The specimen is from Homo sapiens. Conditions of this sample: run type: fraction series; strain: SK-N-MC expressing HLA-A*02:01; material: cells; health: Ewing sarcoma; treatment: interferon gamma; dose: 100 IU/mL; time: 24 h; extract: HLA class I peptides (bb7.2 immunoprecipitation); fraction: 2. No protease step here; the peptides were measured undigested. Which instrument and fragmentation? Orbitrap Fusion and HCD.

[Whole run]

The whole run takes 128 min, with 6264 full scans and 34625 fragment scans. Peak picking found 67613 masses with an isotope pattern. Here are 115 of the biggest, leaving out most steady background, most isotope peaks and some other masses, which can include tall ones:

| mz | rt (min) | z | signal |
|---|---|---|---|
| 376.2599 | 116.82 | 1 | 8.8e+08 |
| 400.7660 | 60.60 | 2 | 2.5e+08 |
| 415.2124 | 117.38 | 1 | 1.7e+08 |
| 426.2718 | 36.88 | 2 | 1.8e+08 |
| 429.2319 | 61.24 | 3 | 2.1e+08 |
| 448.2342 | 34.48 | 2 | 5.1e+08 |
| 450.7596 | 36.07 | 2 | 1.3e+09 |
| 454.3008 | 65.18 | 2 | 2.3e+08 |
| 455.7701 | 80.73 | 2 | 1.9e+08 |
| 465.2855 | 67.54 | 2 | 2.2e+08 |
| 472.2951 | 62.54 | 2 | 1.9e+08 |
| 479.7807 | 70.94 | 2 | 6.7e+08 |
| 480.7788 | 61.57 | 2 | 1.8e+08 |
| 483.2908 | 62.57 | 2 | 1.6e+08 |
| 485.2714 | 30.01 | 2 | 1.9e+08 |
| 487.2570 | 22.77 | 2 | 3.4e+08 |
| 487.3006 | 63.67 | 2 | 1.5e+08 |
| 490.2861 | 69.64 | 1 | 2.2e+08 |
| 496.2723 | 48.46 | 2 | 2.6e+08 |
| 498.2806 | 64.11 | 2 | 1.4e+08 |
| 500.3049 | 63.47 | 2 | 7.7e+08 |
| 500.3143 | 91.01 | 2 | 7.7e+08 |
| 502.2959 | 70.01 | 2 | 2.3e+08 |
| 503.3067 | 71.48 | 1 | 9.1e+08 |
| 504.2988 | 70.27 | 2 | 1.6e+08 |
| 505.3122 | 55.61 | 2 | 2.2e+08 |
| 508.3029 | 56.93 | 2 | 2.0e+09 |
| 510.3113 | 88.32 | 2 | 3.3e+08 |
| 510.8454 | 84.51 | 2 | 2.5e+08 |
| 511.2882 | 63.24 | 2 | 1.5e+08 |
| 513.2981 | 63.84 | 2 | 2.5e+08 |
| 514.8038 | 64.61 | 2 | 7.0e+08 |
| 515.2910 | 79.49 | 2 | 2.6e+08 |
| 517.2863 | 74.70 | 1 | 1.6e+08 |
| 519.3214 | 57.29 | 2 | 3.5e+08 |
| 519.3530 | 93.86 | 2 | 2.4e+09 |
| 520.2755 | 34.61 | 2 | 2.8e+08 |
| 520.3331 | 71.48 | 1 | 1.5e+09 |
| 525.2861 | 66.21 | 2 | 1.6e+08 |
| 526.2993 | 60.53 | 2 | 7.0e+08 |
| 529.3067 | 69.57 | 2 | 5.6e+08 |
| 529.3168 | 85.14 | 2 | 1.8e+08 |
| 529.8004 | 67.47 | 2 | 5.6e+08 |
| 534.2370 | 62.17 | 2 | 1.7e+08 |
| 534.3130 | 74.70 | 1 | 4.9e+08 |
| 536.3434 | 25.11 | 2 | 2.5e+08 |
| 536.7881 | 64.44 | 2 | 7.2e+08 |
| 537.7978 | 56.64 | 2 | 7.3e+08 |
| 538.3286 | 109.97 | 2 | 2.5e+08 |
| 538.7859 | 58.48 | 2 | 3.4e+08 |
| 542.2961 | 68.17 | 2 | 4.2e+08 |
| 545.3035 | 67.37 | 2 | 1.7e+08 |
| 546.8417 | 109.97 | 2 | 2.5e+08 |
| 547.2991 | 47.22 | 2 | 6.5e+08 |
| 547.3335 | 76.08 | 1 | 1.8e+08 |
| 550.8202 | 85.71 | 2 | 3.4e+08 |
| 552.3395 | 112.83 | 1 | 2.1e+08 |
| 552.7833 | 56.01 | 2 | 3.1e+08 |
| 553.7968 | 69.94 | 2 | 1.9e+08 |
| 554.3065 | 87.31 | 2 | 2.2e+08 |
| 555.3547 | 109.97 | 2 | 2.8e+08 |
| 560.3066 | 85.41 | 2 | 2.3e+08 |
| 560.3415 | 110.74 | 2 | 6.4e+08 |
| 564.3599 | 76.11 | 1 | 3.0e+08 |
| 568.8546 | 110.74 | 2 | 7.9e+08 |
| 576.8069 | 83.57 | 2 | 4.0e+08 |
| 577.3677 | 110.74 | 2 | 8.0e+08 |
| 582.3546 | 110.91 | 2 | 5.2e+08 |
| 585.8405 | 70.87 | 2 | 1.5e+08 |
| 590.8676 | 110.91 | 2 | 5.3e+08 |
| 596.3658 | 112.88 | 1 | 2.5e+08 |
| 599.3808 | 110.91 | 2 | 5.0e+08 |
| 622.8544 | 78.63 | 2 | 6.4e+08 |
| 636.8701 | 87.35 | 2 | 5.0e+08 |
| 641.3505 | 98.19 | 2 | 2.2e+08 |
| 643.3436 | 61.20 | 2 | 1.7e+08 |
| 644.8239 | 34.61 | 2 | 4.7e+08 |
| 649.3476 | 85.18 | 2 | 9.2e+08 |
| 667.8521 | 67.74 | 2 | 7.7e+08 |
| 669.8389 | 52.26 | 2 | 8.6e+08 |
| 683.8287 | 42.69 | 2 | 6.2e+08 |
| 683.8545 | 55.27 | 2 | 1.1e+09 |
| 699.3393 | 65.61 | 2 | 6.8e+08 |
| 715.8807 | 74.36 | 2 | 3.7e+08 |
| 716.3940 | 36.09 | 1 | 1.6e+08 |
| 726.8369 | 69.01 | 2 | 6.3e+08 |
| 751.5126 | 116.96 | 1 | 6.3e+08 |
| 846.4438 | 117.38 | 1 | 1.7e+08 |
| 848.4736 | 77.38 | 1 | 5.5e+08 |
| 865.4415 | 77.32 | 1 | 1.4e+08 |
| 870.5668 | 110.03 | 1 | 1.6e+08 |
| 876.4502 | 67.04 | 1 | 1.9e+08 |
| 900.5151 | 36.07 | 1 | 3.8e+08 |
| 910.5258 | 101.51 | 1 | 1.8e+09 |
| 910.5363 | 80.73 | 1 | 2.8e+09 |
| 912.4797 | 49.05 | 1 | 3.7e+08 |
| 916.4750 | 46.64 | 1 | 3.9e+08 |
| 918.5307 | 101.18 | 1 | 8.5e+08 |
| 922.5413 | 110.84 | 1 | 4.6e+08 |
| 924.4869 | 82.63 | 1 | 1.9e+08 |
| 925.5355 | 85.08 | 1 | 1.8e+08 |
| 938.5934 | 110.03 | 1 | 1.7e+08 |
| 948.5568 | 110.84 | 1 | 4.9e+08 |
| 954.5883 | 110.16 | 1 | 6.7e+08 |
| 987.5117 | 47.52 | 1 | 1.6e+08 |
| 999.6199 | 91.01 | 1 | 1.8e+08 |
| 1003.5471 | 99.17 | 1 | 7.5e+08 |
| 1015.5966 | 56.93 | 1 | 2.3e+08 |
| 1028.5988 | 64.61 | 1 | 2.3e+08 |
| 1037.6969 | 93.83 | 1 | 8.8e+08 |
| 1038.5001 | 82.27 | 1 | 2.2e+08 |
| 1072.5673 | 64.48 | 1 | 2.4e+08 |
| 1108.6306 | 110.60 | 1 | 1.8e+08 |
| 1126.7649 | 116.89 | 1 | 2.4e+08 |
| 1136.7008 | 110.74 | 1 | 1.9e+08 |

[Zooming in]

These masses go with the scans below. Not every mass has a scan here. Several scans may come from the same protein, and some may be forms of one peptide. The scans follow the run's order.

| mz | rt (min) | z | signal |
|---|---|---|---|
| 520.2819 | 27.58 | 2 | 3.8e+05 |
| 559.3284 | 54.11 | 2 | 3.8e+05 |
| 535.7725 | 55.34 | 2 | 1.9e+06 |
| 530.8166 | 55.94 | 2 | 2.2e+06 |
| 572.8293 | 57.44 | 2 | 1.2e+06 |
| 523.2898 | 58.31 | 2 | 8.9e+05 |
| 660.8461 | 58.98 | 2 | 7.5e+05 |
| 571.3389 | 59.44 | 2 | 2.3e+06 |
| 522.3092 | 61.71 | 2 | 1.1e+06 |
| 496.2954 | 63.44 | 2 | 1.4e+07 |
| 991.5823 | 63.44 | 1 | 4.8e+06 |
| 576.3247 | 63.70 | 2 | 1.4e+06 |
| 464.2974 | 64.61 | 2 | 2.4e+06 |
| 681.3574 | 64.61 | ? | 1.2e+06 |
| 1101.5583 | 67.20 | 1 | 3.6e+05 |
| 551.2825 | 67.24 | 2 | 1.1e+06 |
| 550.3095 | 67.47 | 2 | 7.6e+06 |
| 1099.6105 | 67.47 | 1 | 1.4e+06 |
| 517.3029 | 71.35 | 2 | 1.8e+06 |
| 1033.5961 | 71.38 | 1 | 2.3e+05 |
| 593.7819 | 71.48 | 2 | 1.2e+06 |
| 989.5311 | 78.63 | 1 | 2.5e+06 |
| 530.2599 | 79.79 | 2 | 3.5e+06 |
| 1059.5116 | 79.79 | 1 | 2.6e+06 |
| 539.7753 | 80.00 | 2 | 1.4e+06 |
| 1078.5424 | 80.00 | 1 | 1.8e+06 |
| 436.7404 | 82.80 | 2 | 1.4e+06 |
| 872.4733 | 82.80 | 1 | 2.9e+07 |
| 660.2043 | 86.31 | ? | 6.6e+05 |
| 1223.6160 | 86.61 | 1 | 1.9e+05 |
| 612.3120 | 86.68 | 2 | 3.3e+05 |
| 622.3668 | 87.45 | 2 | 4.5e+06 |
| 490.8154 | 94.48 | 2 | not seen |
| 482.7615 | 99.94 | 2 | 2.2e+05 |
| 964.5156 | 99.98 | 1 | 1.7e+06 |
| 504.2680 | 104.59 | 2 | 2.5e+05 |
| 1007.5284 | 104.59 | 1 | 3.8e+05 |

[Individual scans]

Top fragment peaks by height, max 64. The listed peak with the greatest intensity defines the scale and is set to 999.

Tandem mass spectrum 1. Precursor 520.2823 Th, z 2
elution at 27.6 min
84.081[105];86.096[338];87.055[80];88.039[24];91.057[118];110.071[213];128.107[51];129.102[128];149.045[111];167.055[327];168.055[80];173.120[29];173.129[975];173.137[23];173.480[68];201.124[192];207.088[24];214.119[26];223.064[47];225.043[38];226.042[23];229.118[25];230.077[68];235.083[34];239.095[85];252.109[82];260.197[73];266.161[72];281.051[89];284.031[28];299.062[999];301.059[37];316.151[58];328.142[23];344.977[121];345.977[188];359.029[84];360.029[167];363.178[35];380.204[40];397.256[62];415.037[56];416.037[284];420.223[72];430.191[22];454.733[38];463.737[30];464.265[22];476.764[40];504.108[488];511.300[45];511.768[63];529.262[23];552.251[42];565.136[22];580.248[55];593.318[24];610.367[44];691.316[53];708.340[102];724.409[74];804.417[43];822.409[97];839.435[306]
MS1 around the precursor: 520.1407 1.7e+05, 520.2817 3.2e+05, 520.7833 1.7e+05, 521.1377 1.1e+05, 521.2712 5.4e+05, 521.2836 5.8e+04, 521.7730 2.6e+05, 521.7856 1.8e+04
First choice: SLDNVNHKI, very high, 99%
Source protein: Transcription factor TFIIIB component B'' homolog (BDP1, A6H8Y1)
Peak assignments: 173.129 (a2), 86.096 (imm(L/I)), 839.435 (y7), 110.071 (imm(H)), 201.124 (b2), 84.081 (imm(K-NH3)), 822.409 (y7-NH3), 87.055 (imm(N)), 724.409 (y6), 260.197 (y2), 420.223 (y7^2+), 511.768 (prec-NH3^2+), 397.256 (y3), 316.151 (b3), 511.300 (y4), 610.367 (y5), 476.764 (y8^2+), 380.204 (NHK internal), 454.733 (b8^2+), 88.039 (imm(D)), 529.262 (b5), 430.191 (b4)

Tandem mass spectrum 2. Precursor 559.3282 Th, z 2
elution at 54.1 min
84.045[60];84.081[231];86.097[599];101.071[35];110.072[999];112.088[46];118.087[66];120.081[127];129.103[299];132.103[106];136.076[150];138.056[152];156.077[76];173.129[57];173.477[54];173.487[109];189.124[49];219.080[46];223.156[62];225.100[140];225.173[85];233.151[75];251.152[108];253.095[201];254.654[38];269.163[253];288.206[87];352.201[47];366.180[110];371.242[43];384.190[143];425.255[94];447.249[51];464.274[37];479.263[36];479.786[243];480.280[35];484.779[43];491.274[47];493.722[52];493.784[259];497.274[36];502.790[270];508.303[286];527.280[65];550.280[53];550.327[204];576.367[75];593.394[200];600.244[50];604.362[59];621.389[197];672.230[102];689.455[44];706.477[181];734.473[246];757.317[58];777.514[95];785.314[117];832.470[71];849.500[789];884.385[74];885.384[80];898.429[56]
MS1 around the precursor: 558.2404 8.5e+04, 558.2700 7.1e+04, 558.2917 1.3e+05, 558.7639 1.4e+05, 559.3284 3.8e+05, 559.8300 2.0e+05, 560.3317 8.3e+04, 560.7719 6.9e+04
First choice: RLTHLIDHL, very high, 99%
Source protein: Pericentriolar material 1 protein (PCM1, Q15154)
Peak assignments: 110.072 (imm(H)), 849.500 (b7), 86.097 (imm(L/I)), 508.303 (b4), 493.784 (b8^2+), 269.163 (y2), 734.473 (b6), 550.327 (prec-H2O^2+), 253.095 (DH internal), 593.394 (a5), 621.389 (b5), 706.477 (a6), 384.190 (y3), 225.100 (DH-CO internal), 366.180 (y3-H2O), 251.152 (y2-H2O), 132.103 (y1), 425.255 (b7^2+), 832.470 (b7-NH3), 604.362 (b5-NH3), 352.201 (LTH internal), 491.274 (b4-NH3), 112.088 (imm(R-NH3)), 371.242 (b3), 484.779 (b8-H2O^2+), 254.654 (b4^2+), 479.263 (y4-H2O), 497.274 (y4)

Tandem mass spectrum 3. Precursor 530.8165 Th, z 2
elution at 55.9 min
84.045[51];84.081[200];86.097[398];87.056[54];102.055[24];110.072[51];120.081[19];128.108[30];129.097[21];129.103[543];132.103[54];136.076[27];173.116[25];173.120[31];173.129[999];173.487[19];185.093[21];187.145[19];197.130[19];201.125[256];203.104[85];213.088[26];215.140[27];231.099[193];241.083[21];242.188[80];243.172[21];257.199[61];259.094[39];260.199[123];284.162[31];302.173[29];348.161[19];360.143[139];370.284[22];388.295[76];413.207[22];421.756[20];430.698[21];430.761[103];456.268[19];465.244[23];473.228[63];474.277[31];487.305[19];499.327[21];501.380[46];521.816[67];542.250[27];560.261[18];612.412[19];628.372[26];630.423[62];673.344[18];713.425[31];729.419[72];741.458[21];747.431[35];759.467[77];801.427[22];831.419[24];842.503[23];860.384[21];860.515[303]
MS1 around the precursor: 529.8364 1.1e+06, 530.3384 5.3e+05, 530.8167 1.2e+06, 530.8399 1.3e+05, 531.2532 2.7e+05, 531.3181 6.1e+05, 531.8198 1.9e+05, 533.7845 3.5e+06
First choice: SLTEELKKL, very high, 99%
Source protein: Suppressor of cytokine signaling 6 (SOCS6, O14544)
Peak assignments: 173.129 (a2), 86.097 (imm(L/I)), 860.515 (y7), 201.125 (b2), 84.081 (imm(K-NH3)), 231.099 (TE internal), 360.143 (TEE internal), 260.199 (y2), 430.761 (y7^2+), 203.104 (TE-CO internal), 242.188 (y2-H2O), 759.467 (y6), 388.295 (y3), 521.816 (prec-H2O^2+), 473.228 (LTEE internal), 630.423 (y5), 257.199 (KK internal), 132.103 (y1), 84.045 (imm(E-H2O)), 501.380 (y4), 259.094 (EE internal), 284.162 (b3-H2O), 302.173 (b3), 215.140 (LT internal), 542.250 (b5-H2O), 213.088 (TE-H2O internal), 102.055 (imm(E)), 842.503 (y7-H2O), 370.284 (y3-H2O), 413.207 (b4-H2O), 741.458 (y6-H2O), 499.327 (ELKK internal), 243.172 (y2-NH3), 241.083 (EE-H2O internal), 421.756 (y7-H2O^2+), 197.130 (LT-H2O internal), 456.268 (b8-H2O^2+), 487.305 (y8^2+), 187.145 (LT-CO internal), 612.412 (y5-H2O), 560.261 (b5), 673.344 (b6)

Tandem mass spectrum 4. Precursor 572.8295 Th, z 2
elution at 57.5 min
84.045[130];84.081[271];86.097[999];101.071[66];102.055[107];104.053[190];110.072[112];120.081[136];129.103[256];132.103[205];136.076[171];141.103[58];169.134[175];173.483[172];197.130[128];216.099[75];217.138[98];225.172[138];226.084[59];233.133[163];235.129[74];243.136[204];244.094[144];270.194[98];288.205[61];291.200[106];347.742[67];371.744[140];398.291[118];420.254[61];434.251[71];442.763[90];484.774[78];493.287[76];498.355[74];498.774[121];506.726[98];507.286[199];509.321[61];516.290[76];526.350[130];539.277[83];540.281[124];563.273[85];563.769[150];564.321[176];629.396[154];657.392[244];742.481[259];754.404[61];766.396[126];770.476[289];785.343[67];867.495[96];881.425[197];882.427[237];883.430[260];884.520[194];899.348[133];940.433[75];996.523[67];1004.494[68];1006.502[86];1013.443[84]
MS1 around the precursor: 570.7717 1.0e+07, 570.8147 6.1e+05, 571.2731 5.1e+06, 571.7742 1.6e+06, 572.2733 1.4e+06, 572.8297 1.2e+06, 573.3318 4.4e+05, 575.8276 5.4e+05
First choice: RLKQMLNEL, very high, 99%
Source protein: Pericentriolar material 1 protein (PCM1, Q15154)
Peak assignments: 86.097 (imm(L/I)), 770.476 (b6), 84.081 (imm(K-NH3)), 742.481 (a6), 657.392 (b5), 132.103 (y1), 243.136 (y2-H2O), 507.286 (b8^2+), 884.520 (b7), 104.053 (imm(M)), 564.321 (prec-NH3^2+), 629.396 (a5), 84.045 (imm(E-H2O)), 526.350 (b4), 498.774 (b8-NH3^2+), 398.291 (b3), 102.055 (imm(E)), 270.194 (b2), 867.495 (b7-NH3), 442.763 (b7^2+), 498.355 (a4), 434.251 (b7-NH3^2+), 101.071 (imm(Q)), 509.321 (b4-NH3)

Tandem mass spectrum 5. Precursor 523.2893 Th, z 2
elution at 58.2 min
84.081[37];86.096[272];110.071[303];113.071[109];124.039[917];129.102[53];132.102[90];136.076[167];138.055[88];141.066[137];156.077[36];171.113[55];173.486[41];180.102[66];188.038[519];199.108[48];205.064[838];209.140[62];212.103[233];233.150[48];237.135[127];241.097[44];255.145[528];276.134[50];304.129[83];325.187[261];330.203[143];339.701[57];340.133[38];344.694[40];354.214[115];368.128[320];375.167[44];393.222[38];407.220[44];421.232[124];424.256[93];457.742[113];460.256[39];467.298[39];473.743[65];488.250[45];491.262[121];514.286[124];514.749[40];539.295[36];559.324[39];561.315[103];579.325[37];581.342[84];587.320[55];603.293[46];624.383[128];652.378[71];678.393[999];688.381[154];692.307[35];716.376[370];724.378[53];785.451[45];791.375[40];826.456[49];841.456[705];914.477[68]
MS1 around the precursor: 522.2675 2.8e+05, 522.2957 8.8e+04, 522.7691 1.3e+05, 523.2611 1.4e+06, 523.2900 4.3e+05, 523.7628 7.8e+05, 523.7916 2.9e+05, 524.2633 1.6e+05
First choice: LM[+15.9949]ERGLPTL, high, 90%
Source protein: T-complex protein 11-like protein 2 (TCP11L2, Q8N4U5)
Peak assignments: 716.376 (b6), 86.096 (imm(L/I)), 688.381 (a6), 330.203 (y3), 514.286 (prec-H2O^2+), 457.742 (b8^2+), 132.102 (y1), 652.378 (b6-CH4SO), 914.477 (b8), 233.150 (y2), 603.293 (b5), 785.451 (y7), 407.220 (b7^2+), 539.295 (b5-CH4SO)
Likely also present: GM[+15.9949]YPNLVHV, 2+, precursor 523.26. Ions: 205.064 (b2), 255.145 (y2), 354.214 (y3), 368.128 (b3), 467.298 (y4), 581.342 (y5), 678.393 (y6), 692.307 (b6), 791.375 (b7), 841.456 (y7)

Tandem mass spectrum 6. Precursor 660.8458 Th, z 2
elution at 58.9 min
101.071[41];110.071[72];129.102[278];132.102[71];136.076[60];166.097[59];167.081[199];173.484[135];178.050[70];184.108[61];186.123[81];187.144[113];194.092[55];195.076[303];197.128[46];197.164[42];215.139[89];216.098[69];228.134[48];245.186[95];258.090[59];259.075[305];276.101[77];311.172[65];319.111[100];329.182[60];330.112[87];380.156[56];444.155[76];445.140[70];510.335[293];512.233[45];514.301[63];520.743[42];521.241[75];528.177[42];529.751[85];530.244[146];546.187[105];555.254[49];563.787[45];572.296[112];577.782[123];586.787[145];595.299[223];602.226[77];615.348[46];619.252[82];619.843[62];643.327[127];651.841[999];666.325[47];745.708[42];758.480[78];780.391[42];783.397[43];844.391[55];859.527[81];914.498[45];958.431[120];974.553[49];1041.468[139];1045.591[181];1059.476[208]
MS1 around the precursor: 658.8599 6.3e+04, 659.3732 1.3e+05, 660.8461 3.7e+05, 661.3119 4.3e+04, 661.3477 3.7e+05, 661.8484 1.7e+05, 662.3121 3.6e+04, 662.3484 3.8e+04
First choice: QM[+15.9949]ADTGKLNTLL, very high, 99%
Source protein: Heterogeneous nuclear ribonucleoprotein U (HNRNPU, Q00839)
Peak assignments: 651.841 (prec-H2O^2+), 259.075 (b2-NH3), 595.299 (b11^2+), 1059.476 (b10-NH3), 1045.591 (y10), 530.244 (b10-NH3^2+), 586.787 (b11-NH3^2+), 958.431 (b9-NH3), 187.144 (TL-CO internal), 546.187 (b5-NH3), 245.186 (y2), 215.139 (TL internal), 330.112 (b3-NH3), 529.751 (b10-H2O^2+), 859.527 (y8), 186.123 (GK internal), 758.480 (y7), 276.101 (b2), 602.226 (b6-H2O), 444.155 (b4-H2O), 132.102 (y1), 445.140 (b4-NH3), 216.098 (NT internal), 311.172 (LNT-H2O internal), 329.182 (LNT internal), 258.090 (b2-H2O), 844.391 (b8-NH3), 974.553 (y9), 228.134 (LN internal), 197.128 (TL-H2O internal), 101.071 (a1)

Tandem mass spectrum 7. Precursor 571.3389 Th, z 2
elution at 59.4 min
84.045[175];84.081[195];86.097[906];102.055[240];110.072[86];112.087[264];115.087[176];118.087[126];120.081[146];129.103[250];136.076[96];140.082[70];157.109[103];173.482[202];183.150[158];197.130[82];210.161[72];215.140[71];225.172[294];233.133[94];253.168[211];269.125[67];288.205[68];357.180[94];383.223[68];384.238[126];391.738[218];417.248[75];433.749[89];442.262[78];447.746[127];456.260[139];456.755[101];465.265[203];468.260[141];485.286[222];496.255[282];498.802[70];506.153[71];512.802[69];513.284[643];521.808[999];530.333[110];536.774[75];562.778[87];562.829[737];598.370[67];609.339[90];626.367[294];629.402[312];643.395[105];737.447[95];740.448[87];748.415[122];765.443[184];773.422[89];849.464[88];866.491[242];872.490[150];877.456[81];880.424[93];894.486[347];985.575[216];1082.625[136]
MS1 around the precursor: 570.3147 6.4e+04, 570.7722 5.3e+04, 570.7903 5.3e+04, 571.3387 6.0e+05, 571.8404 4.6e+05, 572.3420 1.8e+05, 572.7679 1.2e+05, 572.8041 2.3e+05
First choice: RLNELRELV, very high, 99%
Source protein: Pericentriolar material 1 protein (PCM1, Q15154)
Peak assignments: 86.097 (imm(L/I)), 562.829 (prec-NH3^2+), 513.284 (b4), 894.486 (b7-NH3), 629.402 (y5), 626.367 (b5), 496.255 (b4-NH3), 112.087 (imm(R-NH3)), 102.055 (imm(E)), 485.286 (a4), 391.738 (b6^2+), 985.575 (y8), 253.168 (b2-NH3), 765.443 (b6-NH3), 84.045 (imm(E-H2O)), 872.490 (y7), 456.260 (b7^2+), 447.746 (b7-NH3^2+), 118.087 (y1), 384.238 (b3), 357.180 (LNE internal), 609.339 (b5-NH3), 512.802 (b8^2+), 383.223 (b6-NH3^2+), 598.370 (a5)

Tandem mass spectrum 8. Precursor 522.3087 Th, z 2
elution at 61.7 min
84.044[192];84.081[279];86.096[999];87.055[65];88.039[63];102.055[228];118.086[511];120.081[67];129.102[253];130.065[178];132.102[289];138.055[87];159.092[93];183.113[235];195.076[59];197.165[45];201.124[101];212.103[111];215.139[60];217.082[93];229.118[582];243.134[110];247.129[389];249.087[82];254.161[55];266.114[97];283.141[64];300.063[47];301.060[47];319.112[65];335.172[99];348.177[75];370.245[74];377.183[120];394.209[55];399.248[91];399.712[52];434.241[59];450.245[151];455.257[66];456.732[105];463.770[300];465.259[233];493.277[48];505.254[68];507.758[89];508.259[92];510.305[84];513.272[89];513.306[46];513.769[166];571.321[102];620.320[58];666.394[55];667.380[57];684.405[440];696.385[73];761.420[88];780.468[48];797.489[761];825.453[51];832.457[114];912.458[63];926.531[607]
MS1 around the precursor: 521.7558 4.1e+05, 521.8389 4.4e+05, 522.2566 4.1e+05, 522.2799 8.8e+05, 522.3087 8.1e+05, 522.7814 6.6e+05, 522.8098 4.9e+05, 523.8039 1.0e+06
First choice: KLQNSLLEV, very high, 99%
Source protein: Protein FAM184B (FAM184B, Q9ULE4)
Peak assignments: 86.096 (imm(L/I)), 797.489 (b7), 926.531 (b8), 229.118 (y2-H2O), 118.086 (y1), 684.405 (b6), 247.129 (y2), 463.770 (b8^2+), 84.081 (imm(K-NH3)), 183.113 (SL-H2O internal), 102.055 (imm(E)), 84.044 (imm(E-H2O)), 243.134 (LE internal), 571.321 (b5), 201.124 (SL internal), 399.248 (b7^2+), 370.245 (b3), 455.257 (b8-NH3^2+), 87.055 (imm(N)), 215.139 (LE-CO internal), 667.380 (b6-NH3), 666.394 (b6-H2O), 780.468 (b7-NH3), 513.306 (prec-H2O^2+)
Likely also present: NPAKVWTDL, 2+, precursor 522.28. Ions: 132.102 (y1), 212.103 (b2), 283.141 (b3), 348.177 (y3), 510.305 (b5), 696.385 (b6), 761.420 (y6), 832.457 (y7), 912.458 (b8)

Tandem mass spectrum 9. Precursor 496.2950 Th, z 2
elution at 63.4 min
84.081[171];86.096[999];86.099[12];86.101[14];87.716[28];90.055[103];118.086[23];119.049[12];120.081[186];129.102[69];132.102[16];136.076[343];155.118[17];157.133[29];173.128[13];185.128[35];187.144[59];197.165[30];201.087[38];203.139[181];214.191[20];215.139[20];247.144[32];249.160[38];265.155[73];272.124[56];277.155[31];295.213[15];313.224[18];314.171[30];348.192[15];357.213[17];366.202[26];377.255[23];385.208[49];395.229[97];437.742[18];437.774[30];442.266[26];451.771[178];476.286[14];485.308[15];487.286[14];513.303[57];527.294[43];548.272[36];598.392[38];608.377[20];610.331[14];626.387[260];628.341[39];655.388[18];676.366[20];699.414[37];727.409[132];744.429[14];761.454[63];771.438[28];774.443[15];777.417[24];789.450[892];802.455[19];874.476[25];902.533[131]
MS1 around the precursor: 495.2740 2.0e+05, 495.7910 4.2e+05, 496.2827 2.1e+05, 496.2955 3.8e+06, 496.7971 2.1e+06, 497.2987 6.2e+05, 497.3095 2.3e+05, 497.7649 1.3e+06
First choice: KLAEALYIA, very high, 99%
Source protein: SNW domain-containing protein 1 (SNW1, Q13573)
Peak assignments: 86.096 (imm(L/I)), 789.450 (b7), 136.076 (imm(Y)), 626.387 (b6), 203.139 (y2), 451.771 (b8^2+), 84.081 (imm(K-NH3)), 902.533 (b8), 90.055 (y1), 395.229 (b7^2+), 761.454 (a7), 513.303 (b5), 272.124 (AEA internal), 385.208 (LAEA internal), 598.392 (a6), 249.160 (LY-CO internal), 201.087 (AE internal), 185.128 (y2-H2O), 277.155 (LY internal), 314.171 (LAE internal), 771.438 (b7-H2O), 366.202 (y3), 442.266 (b4), 214.191 (a2), 608.377 (b6-H2O), 313.224 (b3), 295.213 (b3-H2O), 485.308 (a5), 348.192 (y3-H2O), 487.286 (prec-H2O^2+)

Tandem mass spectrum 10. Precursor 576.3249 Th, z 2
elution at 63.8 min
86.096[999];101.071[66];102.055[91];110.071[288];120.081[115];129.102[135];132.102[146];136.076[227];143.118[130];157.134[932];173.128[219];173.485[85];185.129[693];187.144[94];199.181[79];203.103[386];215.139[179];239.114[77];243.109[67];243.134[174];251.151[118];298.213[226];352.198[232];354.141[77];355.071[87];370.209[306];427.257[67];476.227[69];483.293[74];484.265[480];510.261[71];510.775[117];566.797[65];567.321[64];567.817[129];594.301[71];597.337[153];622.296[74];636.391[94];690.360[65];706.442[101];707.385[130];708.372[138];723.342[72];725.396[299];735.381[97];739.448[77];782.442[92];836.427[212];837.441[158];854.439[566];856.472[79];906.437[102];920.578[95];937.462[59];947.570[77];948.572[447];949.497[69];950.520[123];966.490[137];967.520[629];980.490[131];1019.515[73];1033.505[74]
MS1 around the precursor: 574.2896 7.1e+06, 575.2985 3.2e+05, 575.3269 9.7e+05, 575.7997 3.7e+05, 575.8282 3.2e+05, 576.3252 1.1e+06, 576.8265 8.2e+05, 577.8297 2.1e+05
First choice: ALLEQNLHTL, very high, 99%
Source protein: Neurofibromin (NF1, P21359)
Peak assignments: 86.096 (imm(L/I)), 157.134 (a2), 185.129 (b2), 967.520 (y8), 854.439 (y7), 484.265 (y8^2+), 370.209 (y3), 725.396 (y6), 110.071 (imm(H)), 352.198 (y3-H2O), 298.213 (b3), 836.427 (y7-H2O), 215.139 (y2-H2O), 243.134 (LE internal), 597.337 (y5), 132.102 (y1), 708.372 (y6-NH3), 707.385 (y6-H2O), 567.817 (prec-NH3^2+), 251.151 (LH internal), 510.775 (b9^2+), 782.442 (b7), 102.055 (imm(E)), 239.114 (HT internal), 483.293 (y4), 243.109 (QN internal), 427.257 (b4), 101.071 (imm(Q)), 567.321 (prec-H2O^2+)

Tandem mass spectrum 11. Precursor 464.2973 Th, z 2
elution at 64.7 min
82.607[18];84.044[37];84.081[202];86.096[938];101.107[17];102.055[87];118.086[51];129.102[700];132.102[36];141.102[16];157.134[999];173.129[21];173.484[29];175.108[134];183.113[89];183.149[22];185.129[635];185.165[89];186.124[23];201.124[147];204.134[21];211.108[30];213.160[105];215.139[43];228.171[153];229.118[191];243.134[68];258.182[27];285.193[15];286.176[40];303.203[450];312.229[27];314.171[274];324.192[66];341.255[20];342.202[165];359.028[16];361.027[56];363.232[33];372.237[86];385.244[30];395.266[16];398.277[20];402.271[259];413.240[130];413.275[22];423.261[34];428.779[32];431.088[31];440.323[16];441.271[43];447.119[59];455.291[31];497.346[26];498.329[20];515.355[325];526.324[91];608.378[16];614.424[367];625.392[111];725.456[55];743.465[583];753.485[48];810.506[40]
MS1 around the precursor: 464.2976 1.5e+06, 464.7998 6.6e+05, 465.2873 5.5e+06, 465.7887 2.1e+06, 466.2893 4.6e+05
First choice: ALEVLVKGV, very high, 99%
Source protein: ATP-dependent RNA helicase DDX55 (DDX55, Q8NHQ9)
Peak assignments: 157.134 (a2), 86.096 (imm(L/I)), 185.129 (b2), 743.465 (y7), 303.203 (y3), 614.424 (y6), 515.355 (y5), 314.171 (b3), 402.271 (y4), 84.081 (imm(K-NH3)), 229.118 (EV internal), 342.202 (LEV internal), 228.171 (VK internal), 201.124 (EV-CO internal), 175.108 (y2), 413.240 (b4), 625.392 (b6), 213.160 (VL internal), 526.324 (b5), 185.165 (VL-CO internal), 102.055 (imm(E)), 372.237 (y7^2+), 243.134 (LE internal), 324.192 (LEV-H2O internal), 725.456 (y7-H2O), 118.086 (y1), 753.485 (b7), 215.139 (LE-CO internal), 441.271 (EVLV internal), 810.506 (b8), 286.176 (a3), 84.044 (imm(E-H2O)), 363.232 (y7-H2O^2+), 428.779 (y8^2+), 455.291 (prec-H2O^2+), 211.108 (EV-H2O internal), 385.244 (y4-NH3), 312.229 (VLV internal), 258.182 (y5^2+), 186.124 (KG internal), 341.255 (LVK internal), 498.329 (y5-NH3), 398.277 (LVKG internal), 101.107 (imm(K)), 440.323 (VLVK internal), 285.193 (y3-H2O)

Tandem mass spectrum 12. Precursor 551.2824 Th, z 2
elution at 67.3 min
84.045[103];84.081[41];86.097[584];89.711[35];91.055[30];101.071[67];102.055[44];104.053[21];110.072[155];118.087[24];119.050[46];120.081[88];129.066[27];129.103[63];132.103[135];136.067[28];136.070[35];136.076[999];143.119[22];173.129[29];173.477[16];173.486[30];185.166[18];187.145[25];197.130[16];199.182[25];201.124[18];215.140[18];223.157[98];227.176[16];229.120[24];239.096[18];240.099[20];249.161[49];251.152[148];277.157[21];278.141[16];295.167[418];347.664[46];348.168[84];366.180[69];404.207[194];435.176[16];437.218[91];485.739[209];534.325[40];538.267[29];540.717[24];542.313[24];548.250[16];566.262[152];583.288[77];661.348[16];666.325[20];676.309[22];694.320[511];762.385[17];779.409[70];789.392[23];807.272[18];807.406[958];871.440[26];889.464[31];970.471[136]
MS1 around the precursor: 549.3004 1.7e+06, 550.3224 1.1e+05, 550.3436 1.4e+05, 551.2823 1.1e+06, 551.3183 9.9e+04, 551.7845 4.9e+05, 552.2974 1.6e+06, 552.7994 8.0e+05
First choice: HLDAEQIYL, very high, 99%
Source protein: Protein FAM227B (FAM227B, Q96M60)
Peak assignments: 136.076 (imm(Y)), 807.406 (b7), 86.097 (imm(L/I)), 694.320 (b6), 295.167 (y2), 485.739 (b8^2+), 404.207 (b7^2+), 110.072 (imm(H)), 566.262 (b5), 251.152 (b2), 970.471 (b8), 132.103 (y1), 84.045 (imm(E-H2O)), 223.157 (a2), 437.218 (b4), 348.168 (b3-H2O), 779.409 (a7), 366.180 (b3), 101.071 (imm(Q)), 347.664 (b6^2+), 102.055 (imm(E)), 538.267 (a5), 229.120 (LD internal), 789.392 (b7-H2O), 676.309 (b6-H2O), 277.157 (y2-H2O), 666.325 (a6), 201.124 (LD-CO internal), 548.250 (b5-H2O)

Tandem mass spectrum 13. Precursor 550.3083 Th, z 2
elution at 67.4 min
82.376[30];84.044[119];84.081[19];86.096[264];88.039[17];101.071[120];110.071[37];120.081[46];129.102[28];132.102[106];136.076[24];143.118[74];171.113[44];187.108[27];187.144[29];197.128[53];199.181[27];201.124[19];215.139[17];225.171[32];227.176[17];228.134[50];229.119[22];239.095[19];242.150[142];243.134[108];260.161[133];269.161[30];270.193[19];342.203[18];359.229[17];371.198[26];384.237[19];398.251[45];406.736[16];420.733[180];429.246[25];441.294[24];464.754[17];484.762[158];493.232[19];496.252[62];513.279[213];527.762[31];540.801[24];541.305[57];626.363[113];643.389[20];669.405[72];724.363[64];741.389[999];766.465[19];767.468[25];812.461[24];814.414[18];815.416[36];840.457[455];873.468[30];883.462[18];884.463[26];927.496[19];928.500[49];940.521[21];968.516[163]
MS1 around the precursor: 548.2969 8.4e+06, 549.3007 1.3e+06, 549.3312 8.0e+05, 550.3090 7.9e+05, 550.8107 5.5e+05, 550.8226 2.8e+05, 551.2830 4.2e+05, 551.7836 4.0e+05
First choice: RIQDLDVQL, very high, 99%
Source protein: Protein FAM184B (FAM184B, Q9ULE4)
Peak assignments: 741.389 (b6), 840.457 (b7), 86.096 (imm(L/I)), 513.279 (b4), 420.733 (b7^2+), 968.516 (b8), 484.762 (b8^2+), 242.150 (y2-H2O), 260.161 (y2), 101.071 (imm(Q)), 84.044 (imm(Q-NH3)), 626.363 (b5), 243.134 (y2-NH3), 132.102 (y1), 724.363 (b6-NH3), 496.252 (b4-NH3), 541.305 (prec-H2O^2+), 228.134 (VQ internal), 398.251 (b3), 371.198 (b6^2+), 812.461 (a7), 229.119 (DL internal), 940.521 (a8), 270.193 (b2), 201.124 (DL-CO internal), 342.203 (y3-NH3), 88.039 (imm(D)), 359.229 (y3)

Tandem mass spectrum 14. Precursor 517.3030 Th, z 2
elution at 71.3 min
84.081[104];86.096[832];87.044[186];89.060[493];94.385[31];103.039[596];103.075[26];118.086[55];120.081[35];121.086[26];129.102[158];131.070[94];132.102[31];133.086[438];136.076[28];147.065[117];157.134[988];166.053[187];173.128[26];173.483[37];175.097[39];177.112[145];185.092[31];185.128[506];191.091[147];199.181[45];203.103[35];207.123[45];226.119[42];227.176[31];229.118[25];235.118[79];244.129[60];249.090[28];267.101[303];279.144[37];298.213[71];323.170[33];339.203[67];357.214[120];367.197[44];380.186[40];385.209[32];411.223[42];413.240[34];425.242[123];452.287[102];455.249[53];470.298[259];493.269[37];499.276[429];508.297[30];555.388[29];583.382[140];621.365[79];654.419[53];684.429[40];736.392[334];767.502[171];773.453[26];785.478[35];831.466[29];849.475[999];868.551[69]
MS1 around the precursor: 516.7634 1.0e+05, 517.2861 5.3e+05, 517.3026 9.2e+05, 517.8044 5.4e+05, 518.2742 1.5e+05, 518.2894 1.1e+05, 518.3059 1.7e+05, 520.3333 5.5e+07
First choice: AILDKLITM[+15.9949], very high, 99%
Source protein: Neurofibromin (NF1, P21359)
Peak assignments: 849.475 (y7), 157.134 (a2), 86.096 (imm(L/I)), 185.128 (b2), 736.392 (y6), 267.101 (y2), 470.298 (ILDK internal), 166.053 (y1), 767.502 (b7), 425.242 (y7^2+), 357.214 (LDK internal), 84.081 (imm(K-NH3)), 621.365 (y5), 298.213 (b3), 868.551 (b8), 244.129 (DK internal), 654.419 (b6), 199.181 (IL-CO internal), 380.186 (y3), 493.269 (y4), 203.103 (y2-CH4SO), 785.478 (y7-CH4SO), 413.240 (b4), 227.176 (IL internal), 508.297 (prec-H2O^2+), 831.466 (y7-H2O), 249.090 (y2-H2O), 229.118 (LD internal)

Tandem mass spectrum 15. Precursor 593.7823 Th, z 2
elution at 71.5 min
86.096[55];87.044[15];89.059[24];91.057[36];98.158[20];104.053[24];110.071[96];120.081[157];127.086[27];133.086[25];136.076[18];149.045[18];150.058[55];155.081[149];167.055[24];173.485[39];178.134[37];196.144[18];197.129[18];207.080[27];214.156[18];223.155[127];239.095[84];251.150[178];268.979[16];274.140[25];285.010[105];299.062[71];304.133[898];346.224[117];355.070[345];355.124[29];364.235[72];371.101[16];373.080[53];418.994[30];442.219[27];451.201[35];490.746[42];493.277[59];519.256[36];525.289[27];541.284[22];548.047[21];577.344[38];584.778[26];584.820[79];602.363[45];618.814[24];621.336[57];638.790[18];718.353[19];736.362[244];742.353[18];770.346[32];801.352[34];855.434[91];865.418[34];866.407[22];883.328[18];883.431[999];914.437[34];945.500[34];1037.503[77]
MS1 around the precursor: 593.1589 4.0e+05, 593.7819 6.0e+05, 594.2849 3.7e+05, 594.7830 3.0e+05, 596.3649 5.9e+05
First choice: HLIEQDFPGM, very high, 99%
Source protein: EH domain-containing protein 1 (EHD1, Q9H4M9)
Peak assignments: 883.431 (b7), 304.133 (y3), 736.362 (b6), 251.150 (b2), 120.081 (imm(F)), 155.081 (PG internal), 223.155 (a2), 346.224 (b3-H2O), 110.071 (imm(H)), 855.434 (a7), 1037.503 (b9), 364.235 (b3), 493.277 (b4), 621.336 (b5), 86.096 (imm(L/I)), 150.058 (y1), 490.746 (b8^2+), 519.256 (b9^2+), 451.201 (y4), 865.418 (b7-H2O), 127.086 (PG-CO internal), 207.080 (y2), 442.219 (b7^2+), 584.778 (prec-H2O^2+), 104.053 (imm(M)), 866.407 (b7-NH3), 718.353 (b6-H2O)

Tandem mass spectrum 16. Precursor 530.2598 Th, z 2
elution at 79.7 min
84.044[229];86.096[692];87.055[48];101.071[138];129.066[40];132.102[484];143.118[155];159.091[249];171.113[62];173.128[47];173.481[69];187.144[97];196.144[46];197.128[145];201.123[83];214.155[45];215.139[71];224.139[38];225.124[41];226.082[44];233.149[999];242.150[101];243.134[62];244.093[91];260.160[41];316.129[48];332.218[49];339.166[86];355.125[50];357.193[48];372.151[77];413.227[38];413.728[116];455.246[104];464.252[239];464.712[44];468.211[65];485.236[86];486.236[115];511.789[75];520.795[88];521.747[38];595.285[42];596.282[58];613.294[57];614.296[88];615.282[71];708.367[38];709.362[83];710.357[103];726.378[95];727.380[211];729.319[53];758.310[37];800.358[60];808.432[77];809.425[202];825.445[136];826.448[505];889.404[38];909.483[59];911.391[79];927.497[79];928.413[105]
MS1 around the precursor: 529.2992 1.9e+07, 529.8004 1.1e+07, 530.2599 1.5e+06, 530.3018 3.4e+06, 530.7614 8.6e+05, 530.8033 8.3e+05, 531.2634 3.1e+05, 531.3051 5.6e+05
First choice: GLWEENAQL, very high, 99%
Source protein: Protein FAM184B (FAM184B, Q9ULE4)
Peak assignments: 86.096 (imm(L/I)), 132.102 (y1), 159.091 (imm(W)), 84.044 (imm(E-H2O)), 143.118 (a2), 101.071 (imm(Q)), 486.236 (b4), 928.413 (b8), 911.391 (b8-NH3), 615.282 (b5), 171.113 (b2), 243.134 (y2-NH3), 800.358 (b7), 729.319 (b6), 357.193 (b3), 87.055 (imm(N)), 260.160 (y2), 889.404 (y7), 521.747 (prec-NH3^2+)
Likely also present: QLNEQLVTL, 2+, precursor 529.30. Ions: 233.149 (y2), 242.150 (b2), 332.218 (y3), 485.236 (b4), 613.294 (b5), 726.378 (b6), 825.445 (b7)

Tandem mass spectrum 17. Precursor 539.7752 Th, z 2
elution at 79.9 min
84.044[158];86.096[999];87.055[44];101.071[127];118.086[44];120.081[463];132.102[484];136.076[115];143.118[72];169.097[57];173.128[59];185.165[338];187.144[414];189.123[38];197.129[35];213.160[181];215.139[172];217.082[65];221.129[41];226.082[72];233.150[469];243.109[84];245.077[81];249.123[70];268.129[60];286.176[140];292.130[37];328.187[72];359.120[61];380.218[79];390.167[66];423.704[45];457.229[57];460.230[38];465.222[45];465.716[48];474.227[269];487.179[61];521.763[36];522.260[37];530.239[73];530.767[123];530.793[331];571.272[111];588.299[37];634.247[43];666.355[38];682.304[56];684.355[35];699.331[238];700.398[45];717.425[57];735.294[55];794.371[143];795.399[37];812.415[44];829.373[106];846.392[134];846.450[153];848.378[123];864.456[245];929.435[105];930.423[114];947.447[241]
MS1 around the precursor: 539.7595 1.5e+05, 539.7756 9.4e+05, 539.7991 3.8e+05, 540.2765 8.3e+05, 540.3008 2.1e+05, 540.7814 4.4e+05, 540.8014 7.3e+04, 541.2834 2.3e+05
First choice: LVDENQFTL, very high, 99%
Source protein: Neurofibromin (NF1, P21359)
Peak assignments: 86.096 (imm(L/I)), 132.102 (y1), 233.150 (y2), 120.081 (imm(F)), 185.165 (a2), 947.447 (b8), 699.331 (b6), 213.160 (b2), 215.139 (y2-H2O), 84.044 (imm(E-H2O)), 846.392 (b7), 101.071 (imm(Q)), 848.378 (y7-H2O), 530.767 (prec-H2O^2+), 930.423 (b8-NH3), 571.272 (b5), 829.373 (b7-NH3), 929.435 (b8-H2O), 243.109 (NQ internal), 245.077 (DE internal), 380.218 (y3), 328.187 (b3), 249.123 (FT internal), 217.082 (DE-CO internal), 359.120 (DEN internal), 487.179 (DENQ internal), 457.229 (b4), 682.304 (b6-NH3), 87.055 (imm(N)), 221.129 (FT-CO internal)

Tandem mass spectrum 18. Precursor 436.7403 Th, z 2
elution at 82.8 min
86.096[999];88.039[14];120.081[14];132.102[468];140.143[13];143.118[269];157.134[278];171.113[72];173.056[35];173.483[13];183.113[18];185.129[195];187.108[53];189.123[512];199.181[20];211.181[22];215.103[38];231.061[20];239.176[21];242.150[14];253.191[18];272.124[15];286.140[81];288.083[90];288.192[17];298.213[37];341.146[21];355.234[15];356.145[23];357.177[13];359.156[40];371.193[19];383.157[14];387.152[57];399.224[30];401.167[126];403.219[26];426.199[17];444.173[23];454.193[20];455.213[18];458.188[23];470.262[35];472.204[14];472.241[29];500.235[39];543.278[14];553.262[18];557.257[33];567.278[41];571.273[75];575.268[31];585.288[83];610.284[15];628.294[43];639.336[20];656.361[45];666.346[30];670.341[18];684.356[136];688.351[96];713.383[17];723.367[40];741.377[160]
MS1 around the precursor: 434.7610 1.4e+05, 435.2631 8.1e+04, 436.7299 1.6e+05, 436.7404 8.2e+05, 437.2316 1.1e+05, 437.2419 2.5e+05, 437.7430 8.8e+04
First choice: ALIGDDVGL, very high, 99%
Source protein: Nuclear cap-binding protein subunit 3 (NCBP3, Q53F19)
Peak assignments: 86.096 (imm(L/I)), 189.123 (y2), 132.102 (y1), 157.134 (a2), 185.129 (b2), 741.377 (b8), 684.356 (b7), 401.167 (IGDD internal), 688.351 (y7), 288.083 (GDD internal), 585.288 (b6), 286.140 (IGD internal), 171.113 (y2-H2O), 387.152 (GDDV internal), 187.108 (DV-CO internal), 656.361 (a7), 567.278 (b6-H2O), 723.367 (b8-H2O), 500.235 (y5-H2O), 215.103 (DV internal), 298.213 (b3), 173.056 (GD internal), 470.262 (b5), 557.257 (y6-H2O), 575.268 (y6), 666.346 (b7-H2O), 399.224 (LIGD internal), 403.219 (y4), 231.061 (DD internal), 670.341 (y7-H2O), 713.383 (a8), 288.192 (y3), 272.124 (DVG internal), 355.234 (b4), 88.039 (imm(D))

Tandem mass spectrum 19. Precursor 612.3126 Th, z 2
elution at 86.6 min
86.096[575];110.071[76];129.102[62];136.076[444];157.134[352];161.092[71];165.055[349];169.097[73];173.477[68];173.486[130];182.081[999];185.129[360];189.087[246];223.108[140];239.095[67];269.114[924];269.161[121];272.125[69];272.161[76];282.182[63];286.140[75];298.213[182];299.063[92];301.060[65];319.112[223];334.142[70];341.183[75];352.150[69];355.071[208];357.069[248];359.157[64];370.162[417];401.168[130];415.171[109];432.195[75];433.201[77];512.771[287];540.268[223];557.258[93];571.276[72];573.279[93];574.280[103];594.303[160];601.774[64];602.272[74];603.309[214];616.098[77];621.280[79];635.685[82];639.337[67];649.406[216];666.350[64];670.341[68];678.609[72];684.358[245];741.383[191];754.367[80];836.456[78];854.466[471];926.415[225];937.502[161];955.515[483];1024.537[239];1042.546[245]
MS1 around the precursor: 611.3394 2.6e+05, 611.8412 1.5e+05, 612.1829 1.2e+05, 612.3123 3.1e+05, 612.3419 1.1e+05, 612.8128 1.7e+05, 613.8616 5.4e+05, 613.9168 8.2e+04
Against scan 18, this peptide measures about 351.14 Da heavier. Shared peaks include scan 18's b2, b3, b7 and b8. Moved by the same mass: that scan's y2 to 540.268 (y5 here), y3 to 639.337 (y6 here), y4 to 754.367 (y7 here), y6 to 926.415 (y9 here).
First choice: ALIGDDVGLTSY, very high, 99%
Source protein: Nuclear cap-binding protein subunit 3 (NCBP3, Q53F19)
Peak assignments: 182.081 (y1), 269.114 (y2), 86.096 (imm(L/I)), 955.515 (b10), 854.466 (b9), 136.076 (imm(Y)), 370.162 (y3), 185.129 (b2), 157.134 (a2), 189.087 (TS internal), 1042.546 (b11), 684.358 (b7), 1024.537 (b11-H2O), 926.415 (y9), 540.268 (y5), 603.309 (prec-H2O^2+), 741.383 (b8), 298.213 (b3), 937.502 (b10-H2O), 401.168 (IGDD internal), 754.367 (y7), 836.456 (b9-H2O), 272.161 (GLT internal), 286.140 (IGD internal), 161.092 (TS-CO internal), 272.125 (DVG internal), 352.150 (y3-H2O), 639.337 (y6), 666.350 (b7-H2O)

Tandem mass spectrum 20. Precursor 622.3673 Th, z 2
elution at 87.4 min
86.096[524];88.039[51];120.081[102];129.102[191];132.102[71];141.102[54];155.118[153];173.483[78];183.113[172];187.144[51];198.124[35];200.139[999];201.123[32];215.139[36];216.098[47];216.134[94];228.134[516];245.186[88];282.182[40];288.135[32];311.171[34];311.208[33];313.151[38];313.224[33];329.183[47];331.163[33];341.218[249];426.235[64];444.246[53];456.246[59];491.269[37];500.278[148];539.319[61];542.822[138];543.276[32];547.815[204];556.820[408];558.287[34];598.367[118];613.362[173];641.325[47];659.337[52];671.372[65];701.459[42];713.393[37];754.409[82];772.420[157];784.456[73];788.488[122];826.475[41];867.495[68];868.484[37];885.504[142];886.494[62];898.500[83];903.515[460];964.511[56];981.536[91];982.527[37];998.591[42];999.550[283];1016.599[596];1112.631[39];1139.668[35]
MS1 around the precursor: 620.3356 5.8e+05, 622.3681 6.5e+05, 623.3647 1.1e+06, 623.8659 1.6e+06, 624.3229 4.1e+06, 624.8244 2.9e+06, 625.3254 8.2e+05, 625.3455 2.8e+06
First choice: NLLDSKINTLL, very high, 99%
Source protein: Neurofibromin (NF1, P21359)
Peak assignments: 200.139 (a2), 1016.599 (y9), 86.096 (imm(L/I)), 228.134 (b2), 903.515 (y8), 556.820 (b10^2+), 999.550 (b9), 341.218 (b3), 547.815 (b10-H2O^2+), 613.362 (prec-H2O^2+), 500.278 (b9^2+), 885.504 (y8-H2O), 788.488 (y7), 216.134 (SK internal), 981.536 (b9-H2O), 245.186 (y2), 898.500 (b8), 784.456 (b7), 132.102 (y1), 671.372 (b6), 886.494 (y8-NH3), 456.246 (b4), 444.246 (LDSK internal), 88.039 (imm(D)), 187.144 (TL-CO internal), 329.183 (INT internal), 216.098 (NT internal), 998.591 (y9-H2O), 701.459 (y6), 1112.631 (b10), 313.151 (DSK-H2O internal), 491.269 (b9-H2O^2+), 982.527 (b9-NH3), 215.139 (TL internal), 198.124 (SK-H2O internal), 311.171 (INT-H2O internal), 313.224 (a3), 331.163 (DSK internal), 543.276 (b5)

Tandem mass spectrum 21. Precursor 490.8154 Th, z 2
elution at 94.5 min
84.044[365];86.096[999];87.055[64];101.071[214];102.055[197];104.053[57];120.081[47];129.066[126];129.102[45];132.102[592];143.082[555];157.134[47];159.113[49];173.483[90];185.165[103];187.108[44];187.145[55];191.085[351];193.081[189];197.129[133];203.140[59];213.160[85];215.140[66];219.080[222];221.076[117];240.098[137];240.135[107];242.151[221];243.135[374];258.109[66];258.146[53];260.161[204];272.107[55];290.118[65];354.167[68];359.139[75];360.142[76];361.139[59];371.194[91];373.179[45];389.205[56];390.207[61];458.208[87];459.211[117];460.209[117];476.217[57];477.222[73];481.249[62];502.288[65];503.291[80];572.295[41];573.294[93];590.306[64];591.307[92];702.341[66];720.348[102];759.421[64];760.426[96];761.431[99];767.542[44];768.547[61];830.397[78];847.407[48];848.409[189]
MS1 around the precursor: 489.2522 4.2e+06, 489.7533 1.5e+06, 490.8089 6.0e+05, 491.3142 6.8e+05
First choice: no peptide assigned
A peptide near this m/z would explain some peaks: SMASVLEQL, 2+, precursor 489.25. Ions: 132.102 (y1), 219.080 (b2), 260.161 (y2), 290.118 (b3), 389.205 (y3), 476.217 (b5), 502.288 (y4), 759.421 (y7)

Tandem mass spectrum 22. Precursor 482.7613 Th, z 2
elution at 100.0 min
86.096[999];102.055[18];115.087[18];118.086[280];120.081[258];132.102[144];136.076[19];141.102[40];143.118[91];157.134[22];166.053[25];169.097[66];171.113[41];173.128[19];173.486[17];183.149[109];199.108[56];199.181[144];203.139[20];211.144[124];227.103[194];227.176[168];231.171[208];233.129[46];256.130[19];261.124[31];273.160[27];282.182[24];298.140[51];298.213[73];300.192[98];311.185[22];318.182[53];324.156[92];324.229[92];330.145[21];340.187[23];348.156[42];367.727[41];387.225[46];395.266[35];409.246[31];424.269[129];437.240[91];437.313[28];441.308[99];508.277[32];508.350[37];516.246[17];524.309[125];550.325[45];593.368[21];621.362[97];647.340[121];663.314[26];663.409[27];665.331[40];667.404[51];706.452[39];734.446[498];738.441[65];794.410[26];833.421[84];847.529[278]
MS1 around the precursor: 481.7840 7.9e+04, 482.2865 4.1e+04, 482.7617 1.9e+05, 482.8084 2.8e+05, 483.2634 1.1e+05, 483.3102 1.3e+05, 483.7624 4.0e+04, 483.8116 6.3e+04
First choice: GLFPYSPAL, very high, 99%
Source protein: Zinc finger homeobox protein 3 (ZFHX3, Q15911)
Peak assignments: 86.096 (imm(L/I)), 120.081 (imm(F)), 132.102 (y1), 647.340 (y6), 300.192 (y3), 143.118 (a2), 833.421 (b8), 318.182 (b3), 387.225 (y4), 348.156 (PYS internal), 171.113 (b2), 665.331 (b6), 794.410 (y7), 282.182 (y3-H2O), 330.145 (PYS-H2O internal), 203.139 (y2), 136.076 (imm(Y)), 256.130 (SPA internal), 516.246 (PYSPA internal)
Likely also present: LLAPEPLLV, 2+, precursor 482.81. Ions: 118.086 (y1), 227.176 (b2), 231.171 (y2), 298.213 (b3), 395.266 (b4), 441.308 (y4), 524.309 (b5), 621.362 (b6), 667.404 (y6), 734.446 (b7), 738.441 (y7), 847.529 (b8)

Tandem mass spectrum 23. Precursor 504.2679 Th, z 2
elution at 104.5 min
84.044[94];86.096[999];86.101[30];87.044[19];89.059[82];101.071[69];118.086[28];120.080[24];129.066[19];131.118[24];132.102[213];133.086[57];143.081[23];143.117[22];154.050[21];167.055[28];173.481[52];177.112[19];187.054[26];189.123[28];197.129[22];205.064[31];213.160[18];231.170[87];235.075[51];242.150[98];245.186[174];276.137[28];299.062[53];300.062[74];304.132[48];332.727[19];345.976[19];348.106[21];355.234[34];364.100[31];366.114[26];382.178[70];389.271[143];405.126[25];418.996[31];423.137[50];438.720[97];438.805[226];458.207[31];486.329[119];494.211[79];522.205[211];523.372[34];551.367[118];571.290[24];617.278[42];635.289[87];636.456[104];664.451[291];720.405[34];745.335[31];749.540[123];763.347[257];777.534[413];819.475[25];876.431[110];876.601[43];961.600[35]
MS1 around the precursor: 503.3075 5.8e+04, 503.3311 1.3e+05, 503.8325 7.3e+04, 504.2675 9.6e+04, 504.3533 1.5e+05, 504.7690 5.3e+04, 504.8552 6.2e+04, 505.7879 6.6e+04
First choice: SM[+15.9949]MGVLQLL, high, 95%
Source protein: Ceramide synthase 2 (CERS2, Q96G23)
Peak assignments: 86.096 (imm(L/I)), 763.347 (b7), 132.102 (y1), 522.205 (b5), 245.186 (y2), 486.329 (y4), 876.431 (b8), 242.150 (LQ internal), 84.044 (imm(Q-NH3)), 635.289 (b6), 494.211 (a5), 101.071 (imm(Q)), 235.075 (b2), 423.137 (b4), 617.278 (b6-H2O), 355.234 (y3-H2O), 458.207 (b5-CH4SO), 745.335 (b7-H2O), 366.114 (b3), 405.126 (b4-H2O), 571.290 (b6-CH4SO), 348.106 (b3-H2O), 213.160 (VL internal)

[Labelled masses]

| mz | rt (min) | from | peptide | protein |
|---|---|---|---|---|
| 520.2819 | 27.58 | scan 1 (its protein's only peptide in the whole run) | SLDNVNHKI | BDP1 (rests on one peptide) |
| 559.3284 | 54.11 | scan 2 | RLTHLIDHL | PCM1 |
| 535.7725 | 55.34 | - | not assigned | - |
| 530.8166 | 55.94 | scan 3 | SLTEELKKL | SOCS6 |
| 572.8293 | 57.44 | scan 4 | RLKQMLNEL | PCM1 |
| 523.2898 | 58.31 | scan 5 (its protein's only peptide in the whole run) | LM[+15.9949]ERGLPTL | TCP11L2 (rests on one peptide) |
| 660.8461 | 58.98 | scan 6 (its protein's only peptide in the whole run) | QM[+15.9949]ADTGKLNTLL | HNRNPU (rests on one peptide) |
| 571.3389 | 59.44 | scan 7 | RLNELRELV | PCM1 |
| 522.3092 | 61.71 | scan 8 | KLQNSLLEV | FAM184B |
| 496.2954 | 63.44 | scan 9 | KLAEALYIA | SNW1 |
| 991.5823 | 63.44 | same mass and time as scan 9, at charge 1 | KLAEALYIA | SNW1 |
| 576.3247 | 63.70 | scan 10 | ALLEQNLHTL | NF1 |
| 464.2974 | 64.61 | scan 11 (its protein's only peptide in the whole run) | ALEVLVKGV | DDX55 (rests on one peptide) |
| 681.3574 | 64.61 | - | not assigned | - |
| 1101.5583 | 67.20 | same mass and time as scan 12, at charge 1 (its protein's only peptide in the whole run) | HLDAEQIYL | FAM227B (rests on one peptide) |
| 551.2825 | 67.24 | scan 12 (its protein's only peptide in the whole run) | HLDAEQIYL | FAM227B (rests on one peptide) |
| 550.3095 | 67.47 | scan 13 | RIQDLDVQL | FAM184B |
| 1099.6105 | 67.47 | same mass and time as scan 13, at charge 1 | RIQDLDVQL | FAM184B |
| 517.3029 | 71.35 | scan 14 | AILDKLITM[+15.9949] | NF1 |
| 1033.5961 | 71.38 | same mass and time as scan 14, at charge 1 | AILDKLITM[+15.9949] | NF1 |
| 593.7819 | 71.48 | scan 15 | HLIEQDFPGM | EHD1 |
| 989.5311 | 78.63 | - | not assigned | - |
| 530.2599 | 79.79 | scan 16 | GLWEENAQL | FAM184B |
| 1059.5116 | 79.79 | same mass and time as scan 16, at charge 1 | GLWEENAQL | FAM184B |
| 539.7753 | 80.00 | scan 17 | LVDENQFTL | NF1 |
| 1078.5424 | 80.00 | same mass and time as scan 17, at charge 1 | LVDENQFTL | NF1 |
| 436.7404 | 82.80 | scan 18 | ALIGDDVGL | NCBP3 |
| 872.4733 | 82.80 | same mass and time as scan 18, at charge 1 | ALIGDDVGL | NCBP3 |
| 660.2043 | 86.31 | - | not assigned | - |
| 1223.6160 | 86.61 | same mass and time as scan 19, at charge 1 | ALIGDDVGLTSY | NCBP3 |
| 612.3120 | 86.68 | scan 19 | ALIGDDVGLTSY | NCBP3 |
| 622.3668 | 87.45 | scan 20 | NLLDSKINTLL | NF1 |
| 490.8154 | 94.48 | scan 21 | not assigned | - |
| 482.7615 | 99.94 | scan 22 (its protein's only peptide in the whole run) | GLFPYSPAL | ZFHX3 (rests on one peptide) |
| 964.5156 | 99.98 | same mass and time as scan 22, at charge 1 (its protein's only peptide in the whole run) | GLFPYSPAL | ZFHX3 (rests on one peptide) |
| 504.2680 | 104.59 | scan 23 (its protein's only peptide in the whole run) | SM[+15.9949]MGVLQLL | CERS2 (rests on one peptide) |
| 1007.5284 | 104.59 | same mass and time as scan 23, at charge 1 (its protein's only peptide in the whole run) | SM[+15.9949]MGVLQLL | CERS2 (rests on one peptide) |

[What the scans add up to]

- Scans 2, 4 and 7: 3 peptides of Pericentriolar material 1 protein (PCM1, Q15154). These scans cover residues 238-246, 499-507 and 1074-1082 of its 2024 residues.
- Scans 8, 13 and 16: 3 peptides of Protein FAM184B (FAM184B, Q9ULE4). These scans cover residues 296-304, 489-497 and 806-814 of its 1060 residues.
- Scans 10, 14, 17 and 20: 4 peptides of Neurofibromin (NF1, P21359). These scans cover residues 1793-1801, 1973-1981, 2336-2345 and 2659-2669 of its 2839 residues.
- Scans 18 and 19: 2 peptides of Nuclear cap-binding protein subunit 3 (NCBP3, Q53F19). These scans cover residues 317-328 of its 620 residues.